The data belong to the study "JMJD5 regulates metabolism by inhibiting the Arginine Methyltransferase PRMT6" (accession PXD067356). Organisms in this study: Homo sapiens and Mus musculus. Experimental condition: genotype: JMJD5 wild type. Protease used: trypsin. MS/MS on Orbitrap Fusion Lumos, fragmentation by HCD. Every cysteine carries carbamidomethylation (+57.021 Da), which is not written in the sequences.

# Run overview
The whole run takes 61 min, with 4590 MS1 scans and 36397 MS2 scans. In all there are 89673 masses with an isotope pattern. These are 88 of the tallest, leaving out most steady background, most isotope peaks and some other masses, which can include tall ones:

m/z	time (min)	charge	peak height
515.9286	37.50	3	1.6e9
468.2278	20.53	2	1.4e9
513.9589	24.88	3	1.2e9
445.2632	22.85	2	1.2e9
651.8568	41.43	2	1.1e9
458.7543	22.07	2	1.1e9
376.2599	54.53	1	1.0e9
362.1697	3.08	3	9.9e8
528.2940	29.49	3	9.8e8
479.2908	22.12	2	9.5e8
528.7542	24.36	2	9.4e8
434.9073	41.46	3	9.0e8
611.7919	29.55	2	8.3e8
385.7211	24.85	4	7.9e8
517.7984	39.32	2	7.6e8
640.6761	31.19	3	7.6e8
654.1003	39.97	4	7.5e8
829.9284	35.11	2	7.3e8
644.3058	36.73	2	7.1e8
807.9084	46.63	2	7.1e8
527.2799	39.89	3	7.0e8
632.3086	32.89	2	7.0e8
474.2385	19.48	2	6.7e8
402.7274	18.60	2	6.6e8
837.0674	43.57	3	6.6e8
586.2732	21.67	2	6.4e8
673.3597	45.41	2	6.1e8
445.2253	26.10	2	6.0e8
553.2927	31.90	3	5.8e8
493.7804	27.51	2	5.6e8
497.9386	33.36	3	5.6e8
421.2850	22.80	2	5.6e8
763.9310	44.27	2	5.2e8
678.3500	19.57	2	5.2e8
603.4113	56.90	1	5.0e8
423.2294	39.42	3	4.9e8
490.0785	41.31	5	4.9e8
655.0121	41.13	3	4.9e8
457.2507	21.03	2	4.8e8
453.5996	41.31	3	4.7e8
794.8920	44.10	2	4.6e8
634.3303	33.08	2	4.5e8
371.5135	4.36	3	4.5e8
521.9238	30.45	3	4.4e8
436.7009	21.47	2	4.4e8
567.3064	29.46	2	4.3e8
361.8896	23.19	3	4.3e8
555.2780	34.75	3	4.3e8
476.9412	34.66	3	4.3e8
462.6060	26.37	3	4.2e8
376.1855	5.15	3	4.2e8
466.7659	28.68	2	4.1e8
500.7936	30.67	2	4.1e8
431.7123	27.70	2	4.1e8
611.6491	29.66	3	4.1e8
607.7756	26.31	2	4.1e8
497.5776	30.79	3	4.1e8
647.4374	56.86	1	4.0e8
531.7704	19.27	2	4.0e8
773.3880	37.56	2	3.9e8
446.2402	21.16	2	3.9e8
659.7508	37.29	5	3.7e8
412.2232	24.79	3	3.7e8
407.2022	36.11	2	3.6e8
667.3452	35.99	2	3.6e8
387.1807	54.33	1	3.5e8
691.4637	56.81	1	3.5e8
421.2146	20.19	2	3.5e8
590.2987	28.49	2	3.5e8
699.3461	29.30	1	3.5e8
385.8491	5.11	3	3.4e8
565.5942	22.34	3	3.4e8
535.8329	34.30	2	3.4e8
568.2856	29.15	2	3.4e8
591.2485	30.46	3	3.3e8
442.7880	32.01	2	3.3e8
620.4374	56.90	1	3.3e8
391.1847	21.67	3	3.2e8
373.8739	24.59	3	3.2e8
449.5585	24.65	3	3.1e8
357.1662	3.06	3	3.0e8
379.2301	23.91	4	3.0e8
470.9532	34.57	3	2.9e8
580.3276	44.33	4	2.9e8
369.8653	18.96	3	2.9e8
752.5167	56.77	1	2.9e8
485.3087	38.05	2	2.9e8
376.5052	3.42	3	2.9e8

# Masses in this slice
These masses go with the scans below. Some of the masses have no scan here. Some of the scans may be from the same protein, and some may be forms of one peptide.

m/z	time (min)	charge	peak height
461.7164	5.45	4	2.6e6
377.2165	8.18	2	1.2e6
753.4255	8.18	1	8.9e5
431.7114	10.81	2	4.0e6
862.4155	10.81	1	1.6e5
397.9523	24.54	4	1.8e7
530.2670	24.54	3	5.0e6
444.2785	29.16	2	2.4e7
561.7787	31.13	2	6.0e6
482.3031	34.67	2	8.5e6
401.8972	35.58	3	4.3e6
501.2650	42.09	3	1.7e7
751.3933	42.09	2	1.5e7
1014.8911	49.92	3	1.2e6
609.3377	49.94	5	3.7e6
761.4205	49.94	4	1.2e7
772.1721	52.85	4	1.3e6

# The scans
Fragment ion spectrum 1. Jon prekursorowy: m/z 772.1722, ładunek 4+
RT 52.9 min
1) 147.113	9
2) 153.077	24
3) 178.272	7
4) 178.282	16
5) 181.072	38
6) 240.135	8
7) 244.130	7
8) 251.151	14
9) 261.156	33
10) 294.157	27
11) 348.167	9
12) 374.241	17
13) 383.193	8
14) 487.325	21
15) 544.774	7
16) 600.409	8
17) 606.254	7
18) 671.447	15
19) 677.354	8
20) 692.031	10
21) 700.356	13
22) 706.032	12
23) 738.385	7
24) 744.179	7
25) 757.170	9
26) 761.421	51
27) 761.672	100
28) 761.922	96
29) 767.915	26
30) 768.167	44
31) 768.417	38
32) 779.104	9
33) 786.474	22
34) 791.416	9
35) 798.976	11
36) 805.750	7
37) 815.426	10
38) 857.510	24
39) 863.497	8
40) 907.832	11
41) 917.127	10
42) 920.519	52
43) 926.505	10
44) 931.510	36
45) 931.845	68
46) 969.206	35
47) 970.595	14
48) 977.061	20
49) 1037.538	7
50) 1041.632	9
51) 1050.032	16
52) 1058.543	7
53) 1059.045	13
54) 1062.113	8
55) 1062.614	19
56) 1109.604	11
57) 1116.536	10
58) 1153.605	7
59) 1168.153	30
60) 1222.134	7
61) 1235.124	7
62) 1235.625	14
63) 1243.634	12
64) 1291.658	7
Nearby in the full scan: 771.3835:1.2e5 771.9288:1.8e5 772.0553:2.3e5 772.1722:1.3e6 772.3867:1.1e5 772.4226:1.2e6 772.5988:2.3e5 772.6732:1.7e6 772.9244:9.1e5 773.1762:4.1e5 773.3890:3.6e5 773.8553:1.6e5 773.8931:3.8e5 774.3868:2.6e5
Fragment ions: 147.113 y1 +K, 261.156 y2 +N, 374.241 y3 +I, 487.325 y4 +L, 600.409 y5 +I, 671.447 y6 +A, 786.474 y7 +D, 857.510 y8 +A, 970.595 y9 +L, 1041.632 y10 +A, 798.976 y15^2, 863.497 y16^2 +E, 920.519 y17^2 +N, 977.061 y18^2 +I, 1062.113 y20^2 +GL, 1168.153 y22^2 +PD, 779.104 y22^3, 907.832 y25^3 +EEK, 931.510 y26^3 +A, 969.206 y27^3 +L, 181.072 b1 +(+43.01)-H, 294.157 b2 +L, 1058.543 b19^2, 706.032 b19^3, 805.750 b22^3 +LAD, 1243.634 b23^2 +A, 244.130 y2-NH3, 1116.536 b10-NH3, 1050.032 b19-NH3^2, 1235.124 b23-NH3^2, 1291.658 b24-NH3^2, 153.077 a1, 767.915 prec-NH3^4, 383.193 internal PDGL, 768.167 prec-NH3^4 M+1, 768.417 prec-NH3^4 M+2, 931.845 y26^3 M+1, 1059.045 b19^2 M+1, 1062.614 y20^2 M+1, 1235.625 b23-NH3^2 M+1
Sequences that fit:
* (+43.01)-HLAEEKPDGLINEATRQVALADAILINK | 85%
From: Zinc-regulated GTPase metalloprotein activator 1B (ZNG1B, Q8IUF1)

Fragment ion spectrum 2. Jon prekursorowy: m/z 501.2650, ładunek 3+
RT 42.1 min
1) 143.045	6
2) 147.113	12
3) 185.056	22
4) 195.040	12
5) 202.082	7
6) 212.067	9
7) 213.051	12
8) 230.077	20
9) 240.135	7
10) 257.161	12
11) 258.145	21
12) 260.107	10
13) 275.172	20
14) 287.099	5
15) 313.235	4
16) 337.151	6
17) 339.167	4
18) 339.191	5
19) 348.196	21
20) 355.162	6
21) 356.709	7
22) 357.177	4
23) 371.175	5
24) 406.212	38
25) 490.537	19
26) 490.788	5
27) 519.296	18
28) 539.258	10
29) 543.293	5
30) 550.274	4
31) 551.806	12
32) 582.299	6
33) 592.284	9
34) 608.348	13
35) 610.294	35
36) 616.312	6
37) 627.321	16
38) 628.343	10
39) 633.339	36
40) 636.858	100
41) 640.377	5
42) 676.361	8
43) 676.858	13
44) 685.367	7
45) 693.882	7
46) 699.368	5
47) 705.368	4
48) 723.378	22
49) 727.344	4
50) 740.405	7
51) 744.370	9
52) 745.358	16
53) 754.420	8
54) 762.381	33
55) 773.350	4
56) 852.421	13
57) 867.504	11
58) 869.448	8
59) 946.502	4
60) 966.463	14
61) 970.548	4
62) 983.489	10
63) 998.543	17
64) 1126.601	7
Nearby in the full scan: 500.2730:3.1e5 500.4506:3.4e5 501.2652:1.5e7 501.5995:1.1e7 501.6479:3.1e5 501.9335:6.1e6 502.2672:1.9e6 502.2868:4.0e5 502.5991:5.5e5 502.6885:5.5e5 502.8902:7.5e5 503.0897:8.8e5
Fragment ions: 147.113 y1 +K, 275.172 y2 +Q, 406.212 y3 +M, 519.296 y4 +L, 633.339 y5 +N, 762.381 y6 +E, 946.502 y8 +AI, 551.806 y9^2 +R, 608.348 y10^2 +L, 636.858 y11^2 +G, 693.882 y12^2 +N, 230.077 b2 +DN, 287.099 b3 +G, 627.321 b6 +LRA, 740.405 b7 +I, 869.448 b8 +E, 983.489 b9 +N, 257.161 y2-H2O, 258.145 y2-NH3, 616.312 y5-NH3, 744.370 y6-H2O, 745.358 y6-NH3, 543.293 y9-NH3^2, 628.343 y11-NH3^2, 685.367 y12-NH3^2, 212.067 b2-H2O, 213.051 b2-NH3, 539.258 b5-NH3, 610.294 b6-NH3, 723.378 b7-NH3, 852.421 b8-NH3, 966.463 b9-NH3, 202.082 a2, 260.107 internal MQ, 339.167 internal IEN-H2O, 357.177 internal IEN
Sequences that fit:
* DNGLRAIENLMQK | 99%
From: Zinc-regulated GTPase metalloprotein activator 1B (ZNG1B, Q8IUF1) (or a close relative)

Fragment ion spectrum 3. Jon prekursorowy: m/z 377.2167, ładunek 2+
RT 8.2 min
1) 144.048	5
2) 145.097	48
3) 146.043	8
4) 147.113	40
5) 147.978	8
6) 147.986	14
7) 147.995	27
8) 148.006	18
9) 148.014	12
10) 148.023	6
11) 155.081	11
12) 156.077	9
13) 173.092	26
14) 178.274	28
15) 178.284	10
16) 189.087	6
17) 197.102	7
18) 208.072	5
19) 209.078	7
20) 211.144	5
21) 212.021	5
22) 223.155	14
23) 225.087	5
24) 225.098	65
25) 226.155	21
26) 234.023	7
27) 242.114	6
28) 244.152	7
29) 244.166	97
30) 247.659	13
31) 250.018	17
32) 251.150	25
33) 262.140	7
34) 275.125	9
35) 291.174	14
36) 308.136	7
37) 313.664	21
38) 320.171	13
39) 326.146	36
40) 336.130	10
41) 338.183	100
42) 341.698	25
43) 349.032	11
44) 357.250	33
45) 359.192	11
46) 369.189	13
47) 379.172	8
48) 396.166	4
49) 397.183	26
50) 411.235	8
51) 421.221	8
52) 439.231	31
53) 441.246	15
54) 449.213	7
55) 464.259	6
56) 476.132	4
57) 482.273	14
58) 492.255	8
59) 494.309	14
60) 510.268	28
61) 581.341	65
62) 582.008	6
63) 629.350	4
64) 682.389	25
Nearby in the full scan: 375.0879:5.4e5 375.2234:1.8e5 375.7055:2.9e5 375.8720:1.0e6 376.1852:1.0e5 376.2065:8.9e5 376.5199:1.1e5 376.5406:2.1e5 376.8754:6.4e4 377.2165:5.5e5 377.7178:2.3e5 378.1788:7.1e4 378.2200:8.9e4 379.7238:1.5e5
Fragment ions: 147.113 y1 +K, 244.166 y2 +P, 357.250 y3 +L, 494.309 y4 +H, 247.659 y4^2, 581.341 y5 +S, 291.174 y5^2, 682.389 y6 +T, 341.698 y6^2, 173.092 b2 +AT, 397.183 b4 +SH, 510.268 b5 +L, 226.155 y2-H2O, 155.081 b2-H2O, 242.114 b3-H2O, 379.172 b4-H2O, 492.255 b5-H2O, 145.097 a2, 369.189 a4, 482.273 a5, 189.087 internal TS, 197.102 internal SH-CO, 211.144 internal LP, 223.155 internal HL-CO, 225.098 internal SH, 251.150 internal HL, 308.136 internal TSH-H2O, 320.171 internal SHL-H2O, 326.146 internal TSH, 338.183 internal SHL, 439.231 internal TSHL
Sequences that fit:
* ATSHLPK | 99%
From: Ubiquitin carboxyl-terminal hydrolase 53 (USP53, Q70EK8)

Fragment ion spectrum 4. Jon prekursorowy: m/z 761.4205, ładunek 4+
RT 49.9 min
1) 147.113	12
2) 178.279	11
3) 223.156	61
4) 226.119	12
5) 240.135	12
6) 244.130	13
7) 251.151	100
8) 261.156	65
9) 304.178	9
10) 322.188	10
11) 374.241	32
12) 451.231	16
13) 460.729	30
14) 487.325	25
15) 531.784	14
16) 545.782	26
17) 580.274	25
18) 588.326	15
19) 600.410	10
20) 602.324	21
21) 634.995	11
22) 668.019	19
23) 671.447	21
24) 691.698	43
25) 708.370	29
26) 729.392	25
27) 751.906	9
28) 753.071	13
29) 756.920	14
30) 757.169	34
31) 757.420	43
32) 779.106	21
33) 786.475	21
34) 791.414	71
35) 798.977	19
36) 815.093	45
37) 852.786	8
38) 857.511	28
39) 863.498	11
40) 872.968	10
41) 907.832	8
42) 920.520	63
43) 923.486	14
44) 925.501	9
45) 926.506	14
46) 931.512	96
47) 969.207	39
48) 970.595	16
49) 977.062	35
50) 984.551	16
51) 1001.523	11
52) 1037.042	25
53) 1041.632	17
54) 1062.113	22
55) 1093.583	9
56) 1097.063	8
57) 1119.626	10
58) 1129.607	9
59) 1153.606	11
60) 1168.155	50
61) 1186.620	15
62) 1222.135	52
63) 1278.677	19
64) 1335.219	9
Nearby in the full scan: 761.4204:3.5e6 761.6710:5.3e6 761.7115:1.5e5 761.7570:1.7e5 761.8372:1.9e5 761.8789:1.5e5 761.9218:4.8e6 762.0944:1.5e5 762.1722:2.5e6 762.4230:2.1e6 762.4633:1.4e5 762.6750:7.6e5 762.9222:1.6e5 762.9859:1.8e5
Relative to scan 1, the neutral mass is about 43.01 Da lighter. Shared peaks include scan 1's y17^2, y18^2, y20^2, y22^2, y22^3, y25^3, y26^3 and y27^3. Moved by the same mass, divided by the ion's charge: scan 1's b2 to 251.151, b19^2 to 1037.042, b19^3 to 691.698, b22^3 to 791.414, b23^2 to 1222.135.
Fragment ions: 147.113 y1 +K, 261.156 y2 +N, 374.241 y3 +I, 487.325 y4 +L, 600.410 y5 +I, 671.447 y6 +A, 786.475 y7 +D, 857.511 y8 +A, 970.595 y9 +L, 1041.632 y10 +A, 798.977 y15^2, 863.498 y16^2 +E, 920.520 y17^2 +N, 977.062 y18^2 +I, 1062.113 y20^2 +GL, 1119.626 y21^2 +D, 1168.155 y22^2 +P, 779.106 y22^3, 907.832 y25^3 +EEK, 931.512 y26^3 +A, 969.207 y27^3 +L, 251.151 b2 +HL, 322.188 b3 +A, 451.231 b4 +E, 226.119 b4^2, 580.274 b5 +E, 708.370 b6 +K, 460.729 b8^2 +PD, 545.782 b10^2 +GL, 602.324 b11^2 +I, 634.995 b17^3, 1001.523 b18^2 +V, 668.019 b18^3, 1037.042 b19^2 +A, 691.698 b19^3, 1093.583 b20^2 +L, 729.392 b20^3, 753.071 b21^3 +A, 1186.620 b22^2 +D, 791.414 b22^3, 1222.135 b23^2 +A, 815.093 b23^3, 1278.677 b24^2 +I, 852.786 b24^3, 1335.219 b25^2 +L, 244.130 y2-NH3, 304.178 b3-H2O, 223.156 a2, 756.920 prec-H2O^4, 757.169 prec-NH3^4, 757.420 prec-NH3^4 M+1
Sequences that fit:
* HLAEEKPDGLINEATRQVALADAILINK | 99%
From: Zinc-regulated GTPase metalloprotein activator 1B (ZNG1B, Q8IUF1)

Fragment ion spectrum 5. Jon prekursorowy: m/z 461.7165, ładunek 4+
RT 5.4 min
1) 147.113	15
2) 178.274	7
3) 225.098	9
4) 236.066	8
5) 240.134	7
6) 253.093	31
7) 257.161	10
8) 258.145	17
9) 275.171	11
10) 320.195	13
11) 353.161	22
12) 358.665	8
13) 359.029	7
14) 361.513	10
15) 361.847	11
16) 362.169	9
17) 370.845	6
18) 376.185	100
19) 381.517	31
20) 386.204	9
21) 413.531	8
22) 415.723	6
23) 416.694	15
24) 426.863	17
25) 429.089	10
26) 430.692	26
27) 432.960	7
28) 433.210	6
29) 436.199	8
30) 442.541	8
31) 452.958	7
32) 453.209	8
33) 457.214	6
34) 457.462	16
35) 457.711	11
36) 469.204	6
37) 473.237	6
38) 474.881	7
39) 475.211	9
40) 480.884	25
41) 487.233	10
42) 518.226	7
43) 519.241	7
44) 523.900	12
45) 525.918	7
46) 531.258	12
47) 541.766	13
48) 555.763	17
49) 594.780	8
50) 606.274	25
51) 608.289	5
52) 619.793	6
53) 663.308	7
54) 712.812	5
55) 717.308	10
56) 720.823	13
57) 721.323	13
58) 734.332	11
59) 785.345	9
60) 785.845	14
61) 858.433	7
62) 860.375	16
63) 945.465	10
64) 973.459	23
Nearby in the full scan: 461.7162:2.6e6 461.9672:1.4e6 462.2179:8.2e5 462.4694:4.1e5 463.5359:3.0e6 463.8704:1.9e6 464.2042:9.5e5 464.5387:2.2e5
Fragment ions: 147.113 y1 +K, 275.171 y2 +Q, 519.241 y4 +DE, 606.274 y5 +S, 734.332 y6 +Q, 436.199 y7^2 +H, 531.258 y13^3, 432.960 y14^4 +H, 253.093 b2 +DH, 860.375 b7, 430.692 b7^2, 973.459 b8 +I, 487.233 b8^2, 555.763 b9^2 +H, 370.845 b9^3, 619.793 b10^2 +Q, 413.531 b10^3, 663.308 b11^2 +S, 442.541 b11^3, 720.823 b12^2 +D, 480.884 b12^3, 785.345 b13^2 +E, 523.900 b13^3, 257.161 y2-H2O, 258.145 y2-NH3, 386.204 y3-H2O, 717.308 y6-NH3, 358.665 y6-H2O^2, 225.098 a2, 945.465 a8, 457.214 prec-H2O^4, 457.462 prec-NH3^4, 433.210 y14^4 M+1, 457.711 prec-NH3^4 M+1, 721.323 b12^2 M+1, 785.845 b13^2 M+1
Sequences that fit:
* DHNAREHIHQSDEQK | 99%
From: Ubiquitin carboxyl-terminal hydrolase 53 (USP53, Q70EK8)

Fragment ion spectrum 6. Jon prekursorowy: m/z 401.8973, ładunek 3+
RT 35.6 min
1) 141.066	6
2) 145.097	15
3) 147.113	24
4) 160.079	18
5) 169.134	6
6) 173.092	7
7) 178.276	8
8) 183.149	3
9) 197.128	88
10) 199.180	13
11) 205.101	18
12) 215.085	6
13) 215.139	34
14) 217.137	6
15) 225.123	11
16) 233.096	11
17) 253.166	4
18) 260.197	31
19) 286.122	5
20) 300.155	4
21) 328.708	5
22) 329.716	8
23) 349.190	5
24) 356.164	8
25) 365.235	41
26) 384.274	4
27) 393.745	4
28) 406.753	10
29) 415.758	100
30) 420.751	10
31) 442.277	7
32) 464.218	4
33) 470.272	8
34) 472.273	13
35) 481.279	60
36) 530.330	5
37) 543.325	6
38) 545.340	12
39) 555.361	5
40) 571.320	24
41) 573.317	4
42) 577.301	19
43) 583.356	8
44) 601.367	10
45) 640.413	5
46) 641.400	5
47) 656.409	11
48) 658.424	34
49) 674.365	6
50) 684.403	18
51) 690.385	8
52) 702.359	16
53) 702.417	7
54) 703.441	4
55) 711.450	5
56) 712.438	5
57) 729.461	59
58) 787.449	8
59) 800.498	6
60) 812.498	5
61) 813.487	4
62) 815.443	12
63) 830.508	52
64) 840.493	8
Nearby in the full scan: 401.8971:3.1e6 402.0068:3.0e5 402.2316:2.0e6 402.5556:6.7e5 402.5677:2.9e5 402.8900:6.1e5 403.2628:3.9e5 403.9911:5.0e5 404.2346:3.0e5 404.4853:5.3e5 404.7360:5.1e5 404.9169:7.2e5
Fragment ions: 147.113 y1 +K, 260.197 y2 +L, 545.340 y4 +RE, 658.424 y5 +L, 329.716 y5^2, 729.461 y6 +A, 365.235 y6^2, 830.508 y7 +T, 415.758 y7^2, 481.279 y8^2 +M, 815.443 b7, 640.413 y5-H2O, 641.400 y5-NH3, 711.450 y6-H2O, 712.438 y6-NH3, 812.498 y7-H2O, 813.487 y7-NH3, 406.753 y7-H2O^2, 472.273 y8-H2O^2, 225.123 b2-H2O, 356.164 b3-H2O, 215.139 a2, 787.449 a7, 145.097 internal TA-CO, 173.092 internal TA, 205.101 internal MT-CO, 215.085 internal MT-H2O, 233.096 internal MT, 442.277 internal TALR, 470.272 internal ALRE
Sequences that fit:
* ELMTALRELK | 99%
From: Period circadian protein homolog 1 (PER1, O15534)

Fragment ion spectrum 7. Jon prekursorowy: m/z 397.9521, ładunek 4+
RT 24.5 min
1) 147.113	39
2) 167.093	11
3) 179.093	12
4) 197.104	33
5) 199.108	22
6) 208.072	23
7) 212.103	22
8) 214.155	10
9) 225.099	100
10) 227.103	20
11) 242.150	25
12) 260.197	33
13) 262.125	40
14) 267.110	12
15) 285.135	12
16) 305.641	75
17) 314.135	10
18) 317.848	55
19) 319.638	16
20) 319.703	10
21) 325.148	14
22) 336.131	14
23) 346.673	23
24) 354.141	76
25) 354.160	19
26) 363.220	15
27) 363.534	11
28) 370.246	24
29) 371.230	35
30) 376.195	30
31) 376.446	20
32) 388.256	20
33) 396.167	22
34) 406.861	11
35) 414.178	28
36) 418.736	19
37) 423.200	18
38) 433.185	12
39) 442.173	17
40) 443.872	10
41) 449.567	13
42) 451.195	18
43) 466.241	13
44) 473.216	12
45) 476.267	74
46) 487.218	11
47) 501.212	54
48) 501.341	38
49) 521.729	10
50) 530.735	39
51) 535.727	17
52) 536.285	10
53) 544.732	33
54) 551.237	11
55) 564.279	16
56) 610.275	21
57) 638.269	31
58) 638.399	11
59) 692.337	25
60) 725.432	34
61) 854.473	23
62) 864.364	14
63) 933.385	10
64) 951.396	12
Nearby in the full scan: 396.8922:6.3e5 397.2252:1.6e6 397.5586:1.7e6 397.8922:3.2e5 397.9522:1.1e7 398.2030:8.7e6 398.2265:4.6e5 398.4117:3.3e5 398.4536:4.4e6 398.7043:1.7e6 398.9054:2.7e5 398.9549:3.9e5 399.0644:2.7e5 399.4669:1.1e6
Fragment ions: 147.113 y1 +K, 260.197 y2 +I, 388.256 y3 +Q, 501.341 y4 +L, 638.399 y5 +H, 319.703 y5^2, 725.432 y6 +S, 363.220 y6^2, 854.473 y7 +E, 476.267 y8^2 +P, 317.848 y8^3, 363.534 y9^3 +H, 376.195 y12^4 +HEF, 225.099 b2 +SH, 354.141 b3 +E, 501.212 b4 +F, 638.269 b5 +H, 319.638 b5^2, 864.364 b7 +PE, 951.396 b8 +S, 544.732 b9^2 +H, 443.872 b11^3 +LQ, 370.246 y3-H2O, 371.230 y3-NH3, 418.736 y7-H2O^2, 536.285 y9-NH3^2, 336.131 b3-H2O, 933.385 b8-H2O, 535.727 b9-H2O^2, 197.104 a2, 473.216 a4, 610.275 a5, 199.108 internal PE-CO, 214.155 internal LQ-CO, 227.103 internal PE, 242.150 internal LQ, 267.110 internal HE, 285.135 internal FH, 314.135 internal PES, 396.167 internal HEF-H2O, 414.178 internal HEF, 451.195 internal HPES, 466.241 internal SHLQ, 551.237 internal HEFH, 564.279 internal PESHL, 692.337 internal PESHLQ, 376.446 y12^4 M+1
Sequences that fit:
* SHEFHPESHLQIK | 99%
From: Ubiquitin carboxyl-terminal hydrolase 53 (USP53, Q70EK8)

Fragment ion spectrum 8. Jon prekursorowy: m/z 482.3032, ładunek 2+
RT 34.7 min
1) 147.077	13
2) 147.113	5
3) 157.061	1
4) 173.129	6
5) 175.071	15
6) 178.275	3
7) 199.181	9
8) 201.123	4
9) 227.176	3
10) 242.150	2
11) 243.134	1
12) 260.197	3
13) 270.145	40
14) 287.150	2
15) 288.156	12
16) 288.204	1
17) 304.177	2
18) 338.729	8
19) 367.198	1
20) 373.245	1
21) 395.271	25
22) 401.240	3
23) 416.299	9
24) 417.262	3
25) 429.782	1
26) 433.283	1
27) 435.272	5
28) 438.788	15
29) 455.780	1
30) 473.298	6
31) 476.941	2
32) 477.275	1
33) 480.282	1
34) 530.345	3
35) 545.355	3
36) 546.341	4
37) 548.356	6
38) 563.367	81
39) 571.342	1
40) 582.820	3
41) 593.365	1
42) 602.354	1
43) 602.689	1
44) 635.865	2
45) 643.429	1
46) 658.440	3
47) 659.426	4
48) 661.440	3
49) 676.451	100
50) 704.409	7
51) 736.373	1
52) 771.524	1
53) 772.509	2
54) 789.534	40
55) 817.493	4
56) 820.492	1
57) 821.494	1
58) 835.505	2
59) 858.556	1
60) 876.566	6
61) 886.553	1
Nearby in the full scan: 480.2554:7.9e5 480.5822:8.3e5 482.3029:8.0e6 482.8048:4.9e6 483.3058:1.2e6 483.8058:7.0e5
Fragment ions: 147.113 y1 +K, 260.197 y2 +L, 416.299 y3 +R, 563.367 y4 +F, 676.451 y5 +L, 338.729 y5^2, 789.534 y6 +L, 395.271 y6^2, 876.566 y7 +S, 438.788 y7^2, 175.071 b2 +SS, 288.156 b3 +L, 401.240 b4 +L, 704.409 b6 +FR, 817.493 b7 +L, 545.355 y4-H2O, 546.341 y4-NH3, 659.426 y5-NH3, 772.509 y6-NH3, 858.556 y7-H2O, 429.782 y7-H2O^2, 157.061 b2-H2O, 270.145 b3-H2O, 147.077 a2, 373.245 a4, 473.298 prec-H2O^2, 173.129 internal SL-CO, 199.181 internal LL-CO, 201.123 internal SL, 227.176 internal LL, 304.177 internal FR, 417.262 internal LFR, 530.345 internal LLFR
Sequences that fit:
* SSLLFRLK | 99%
From: RNA uridylyltransferase (Tut4, A2A8R7, Mus musculus)

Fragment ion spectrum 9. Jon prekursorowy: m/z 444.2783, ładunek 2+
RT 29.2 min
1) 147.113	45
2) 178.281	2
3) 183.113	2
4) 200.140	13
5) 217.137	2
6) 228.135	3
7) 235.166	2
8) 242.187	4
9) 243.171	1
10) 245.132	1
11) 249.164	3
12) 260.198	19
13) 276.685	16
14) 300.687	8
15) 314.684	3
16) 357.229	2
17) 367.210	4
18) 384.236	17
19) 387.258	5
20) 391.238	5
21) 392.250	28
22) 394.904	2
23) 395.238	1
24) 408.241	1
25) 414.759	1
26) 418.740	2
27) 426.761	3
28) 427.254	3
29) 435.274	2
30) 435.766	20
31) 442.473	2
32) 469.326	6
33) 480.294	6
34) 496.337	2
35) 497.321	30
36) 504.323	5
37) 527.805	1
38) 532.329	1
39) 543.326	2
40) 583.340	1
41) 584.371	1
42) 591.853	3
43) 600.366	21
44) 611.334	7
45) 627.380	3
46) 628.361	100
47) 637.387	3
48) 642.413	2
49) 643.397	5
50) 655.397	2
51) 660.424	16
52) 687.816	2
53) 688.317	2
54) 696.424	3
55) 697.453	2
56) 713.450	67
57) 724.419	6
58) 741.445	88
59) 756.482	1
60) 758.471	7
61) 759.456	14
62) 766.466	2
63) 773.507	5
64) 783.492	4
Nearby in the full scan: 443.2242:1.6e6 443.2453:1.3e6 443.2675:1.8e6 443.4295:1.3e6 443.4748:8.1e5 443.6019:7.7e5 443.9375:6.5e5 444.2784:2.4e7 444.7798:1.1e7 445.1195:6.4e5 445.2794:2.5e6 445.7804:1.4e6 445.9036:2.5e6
Fragment ions: 147.113 y1 +K, 260.198 y2 +L, 391.238 y3 +M, 504.323 y4 +I, 660.424 y5 +R, 773.507 y6 +L, 387.258 y6^2, 228.135 b2 +NL, 384.236 b3 +R, 497.321 b4 +I, 249.164 b4^2, 628.361 b5 +M, 314.684 b5^2, 741.445 b6 +L, 242.187 y2-H2O, 243.171 y2-NH3, 643.397 y5-NH3, 756.482 y6-NH3, 367.210 b3-NH3, 480.294 b4-NH3, 611.334 b5-NH3, 724.419 b6-NH3, 200.140 a2, 469.326 a4, 600.366 a5, 713.450 a6, 435.274 prec-H2O^2, 435.766 prec-NH3^2, 217.137 internal IM-CO, 245.132 internal IM
Sequences that fit:
* NLRIMLK | 95%
From: Large ribosomal subunit protein uL4 (RPL4, P36578) (or a close relative)

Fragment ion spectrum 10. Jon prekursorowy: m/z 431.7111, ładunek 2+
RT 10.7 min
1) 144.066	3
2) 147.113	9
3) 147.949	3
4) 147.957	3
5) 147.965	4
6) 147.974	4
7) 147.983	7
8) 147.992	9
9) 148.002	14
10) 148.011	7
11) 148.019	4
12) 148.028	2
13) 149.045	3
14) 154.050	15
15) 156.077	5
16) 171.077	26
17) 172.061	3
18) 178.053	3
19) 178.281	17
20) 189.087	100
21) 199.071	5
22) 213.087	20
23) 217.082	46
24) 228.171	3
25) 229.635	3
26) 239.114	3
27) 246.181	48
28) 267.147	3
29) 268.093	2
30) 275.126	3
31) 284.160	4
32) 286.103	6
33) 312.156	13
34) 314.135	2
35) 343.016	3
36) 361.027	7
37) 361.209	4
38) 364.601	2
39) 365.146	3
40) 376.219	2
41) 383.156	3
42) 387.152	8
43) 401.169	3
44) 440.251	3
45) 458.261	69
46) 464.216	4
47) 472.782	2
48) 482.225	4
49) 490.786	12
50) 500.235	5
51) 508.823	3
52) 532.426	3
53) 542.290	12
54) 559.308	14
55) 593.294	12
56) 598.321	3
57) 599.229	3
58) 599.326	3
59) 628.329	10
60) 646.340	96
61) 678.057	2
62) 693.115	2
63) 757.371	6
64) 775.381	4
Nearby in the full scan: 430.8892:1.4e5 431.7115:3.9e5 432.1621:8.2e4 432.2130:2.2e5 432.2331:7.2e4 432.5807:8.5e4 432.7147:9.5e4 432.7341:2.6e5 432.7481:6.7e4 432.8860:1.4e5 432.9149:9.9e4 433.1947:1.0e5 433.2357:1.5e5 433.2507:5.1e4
Fragment ions: 147.113 y1 +K, 246.181 y2 +V, 361.209 y3 +D, 458.261 y4 +P, 229.635 y4^2, 559.308 y5 +T, 646.340 y6 +S, 775.381 y7 +E, 217.082 b2 +SE, 228.171 y2-H2O, 440.251 y4-H2O, 628.329 y6-H2O, 757.371 y7-H2O, 199.071 b2-H2O, 286.103 b3-H2O, 387.152 b4-H2O, 599.229 b6-H2O, 189.087 a2, 213.087 internal PD, 312.156 internal PDV, 314.135 internal TPD, 401.169 internal STPD
Sequences that fit:
* SESTPDVK | 99%
From: Ubiquitin carboxyl-terminal hydrolase 53 (USP53, Q70EK8)

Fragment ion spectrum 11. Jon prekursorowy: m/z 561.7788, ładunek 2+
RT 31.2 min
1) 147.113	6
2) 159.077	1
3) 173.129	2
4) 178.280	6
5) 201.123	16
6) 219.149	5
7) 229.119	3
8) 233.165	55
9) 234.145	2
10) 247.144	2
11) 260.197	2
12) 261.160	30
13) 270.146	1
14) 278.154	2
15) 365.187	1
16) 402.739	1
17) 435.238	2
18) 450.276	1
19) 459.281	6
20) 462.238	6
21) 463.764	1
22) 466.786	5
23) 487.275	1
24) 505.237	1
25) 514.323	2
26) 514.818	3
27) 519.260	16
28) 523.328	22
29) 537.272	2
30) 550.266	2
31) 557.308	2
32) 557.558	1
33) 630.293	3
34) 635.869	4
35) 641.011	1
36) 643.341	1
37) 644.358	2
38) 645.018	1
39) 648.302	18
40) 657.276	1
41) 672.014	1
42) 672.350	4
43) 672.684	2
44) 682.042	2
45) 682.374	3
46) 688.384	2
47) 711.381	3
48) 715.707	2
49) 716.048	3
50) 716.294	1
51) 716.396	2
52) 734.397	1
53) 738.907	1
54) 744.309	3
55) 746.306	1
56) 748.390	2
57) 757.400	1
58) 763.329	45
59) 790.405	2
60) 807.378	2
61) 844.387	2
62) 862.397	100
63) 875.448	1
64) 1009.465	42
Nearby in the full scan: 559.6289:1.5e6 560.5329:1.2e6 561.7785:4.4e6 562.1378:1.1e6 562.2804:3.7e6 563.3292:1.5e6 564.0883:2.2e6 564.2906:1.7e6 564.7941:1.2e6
Fragment ions: 147.113 y1 +K, 807.378 y7, 1009.465 y9 +TT, 505.237 y9^2, 648.302 b6, 630.293 b6-H2O
Sequences that fit:
* ITTAM(+15.99)NNDVK | 35%
From: Mucin-16 (MUC16, Q8WXI7), if the peptide is right

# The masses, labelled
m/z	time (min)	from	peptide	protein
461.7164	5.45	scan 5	DHNAREHIHQSDEQK	USP53
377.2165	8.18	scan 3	ATSHLPK	USP53
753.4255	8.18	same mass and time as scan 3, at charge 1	ATSHLPK	USP53
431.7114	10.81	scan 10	SESTPDVK	USP53
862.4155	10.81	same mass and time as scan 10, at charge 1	SESTPDVK	USP53
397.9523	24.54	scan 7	SHEFHPESHLQIK	USP53
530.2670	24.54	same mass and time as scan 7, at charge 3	SHEFHPESHLQIK	USP53
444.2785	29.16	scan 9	NLRIMLK	RPL4 (or a close relative)
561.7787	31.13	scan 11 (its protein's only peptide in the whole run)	ITTAM(+15.99)NNDVK (only a guess)	MUC16, if the peptide is right (rests on one peptide)
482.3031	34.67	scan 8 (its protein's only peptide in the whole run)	SSLLFRLK	Tut4 (rests on one peptide)
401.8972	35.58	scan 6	ELMTALRELK	PER1
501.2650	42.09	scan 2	DNGLRAIENLMQK	ZNG1B (or a close relative)
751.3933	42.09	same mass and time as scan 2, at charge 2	DNGLRAIENLMQK	ZNG1B (or a close relative)
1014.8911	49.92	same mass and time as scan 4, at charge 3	HLAEEKPDGLINEATRQVALADAILINK	ZNG1B
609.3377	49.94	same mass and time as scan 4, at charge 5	HLAEEKPDGLINEATRQVALADAILINK	ZNG1B
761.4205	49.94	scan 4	HLAEEKPDGLINEATRQVALADAILINK	ZNG1B
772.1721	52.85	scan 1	(+43.01)-HLAEEKPDGLINEATRQVALADAILINK	ZNG1B

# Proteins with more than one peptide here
- Scans 1, 2 and 4: 2 peptides of Zinc-regulated GTPase metalloprotein activator 1B (ZNG1B, Q8IUF1). These scans cover residues 114-126 and 177-204 of its 395 residues. 1 of the peptides could also come from a close relative.
- Scans 3, 5, 7 and 10: 4 peptides of Ubiquitin carboxyl-terminal hydrolase 53 (USP53, Q70EK8). These scans cover residues 765-777, 804-818, 940-947 and 954-960 of its 1073 residues.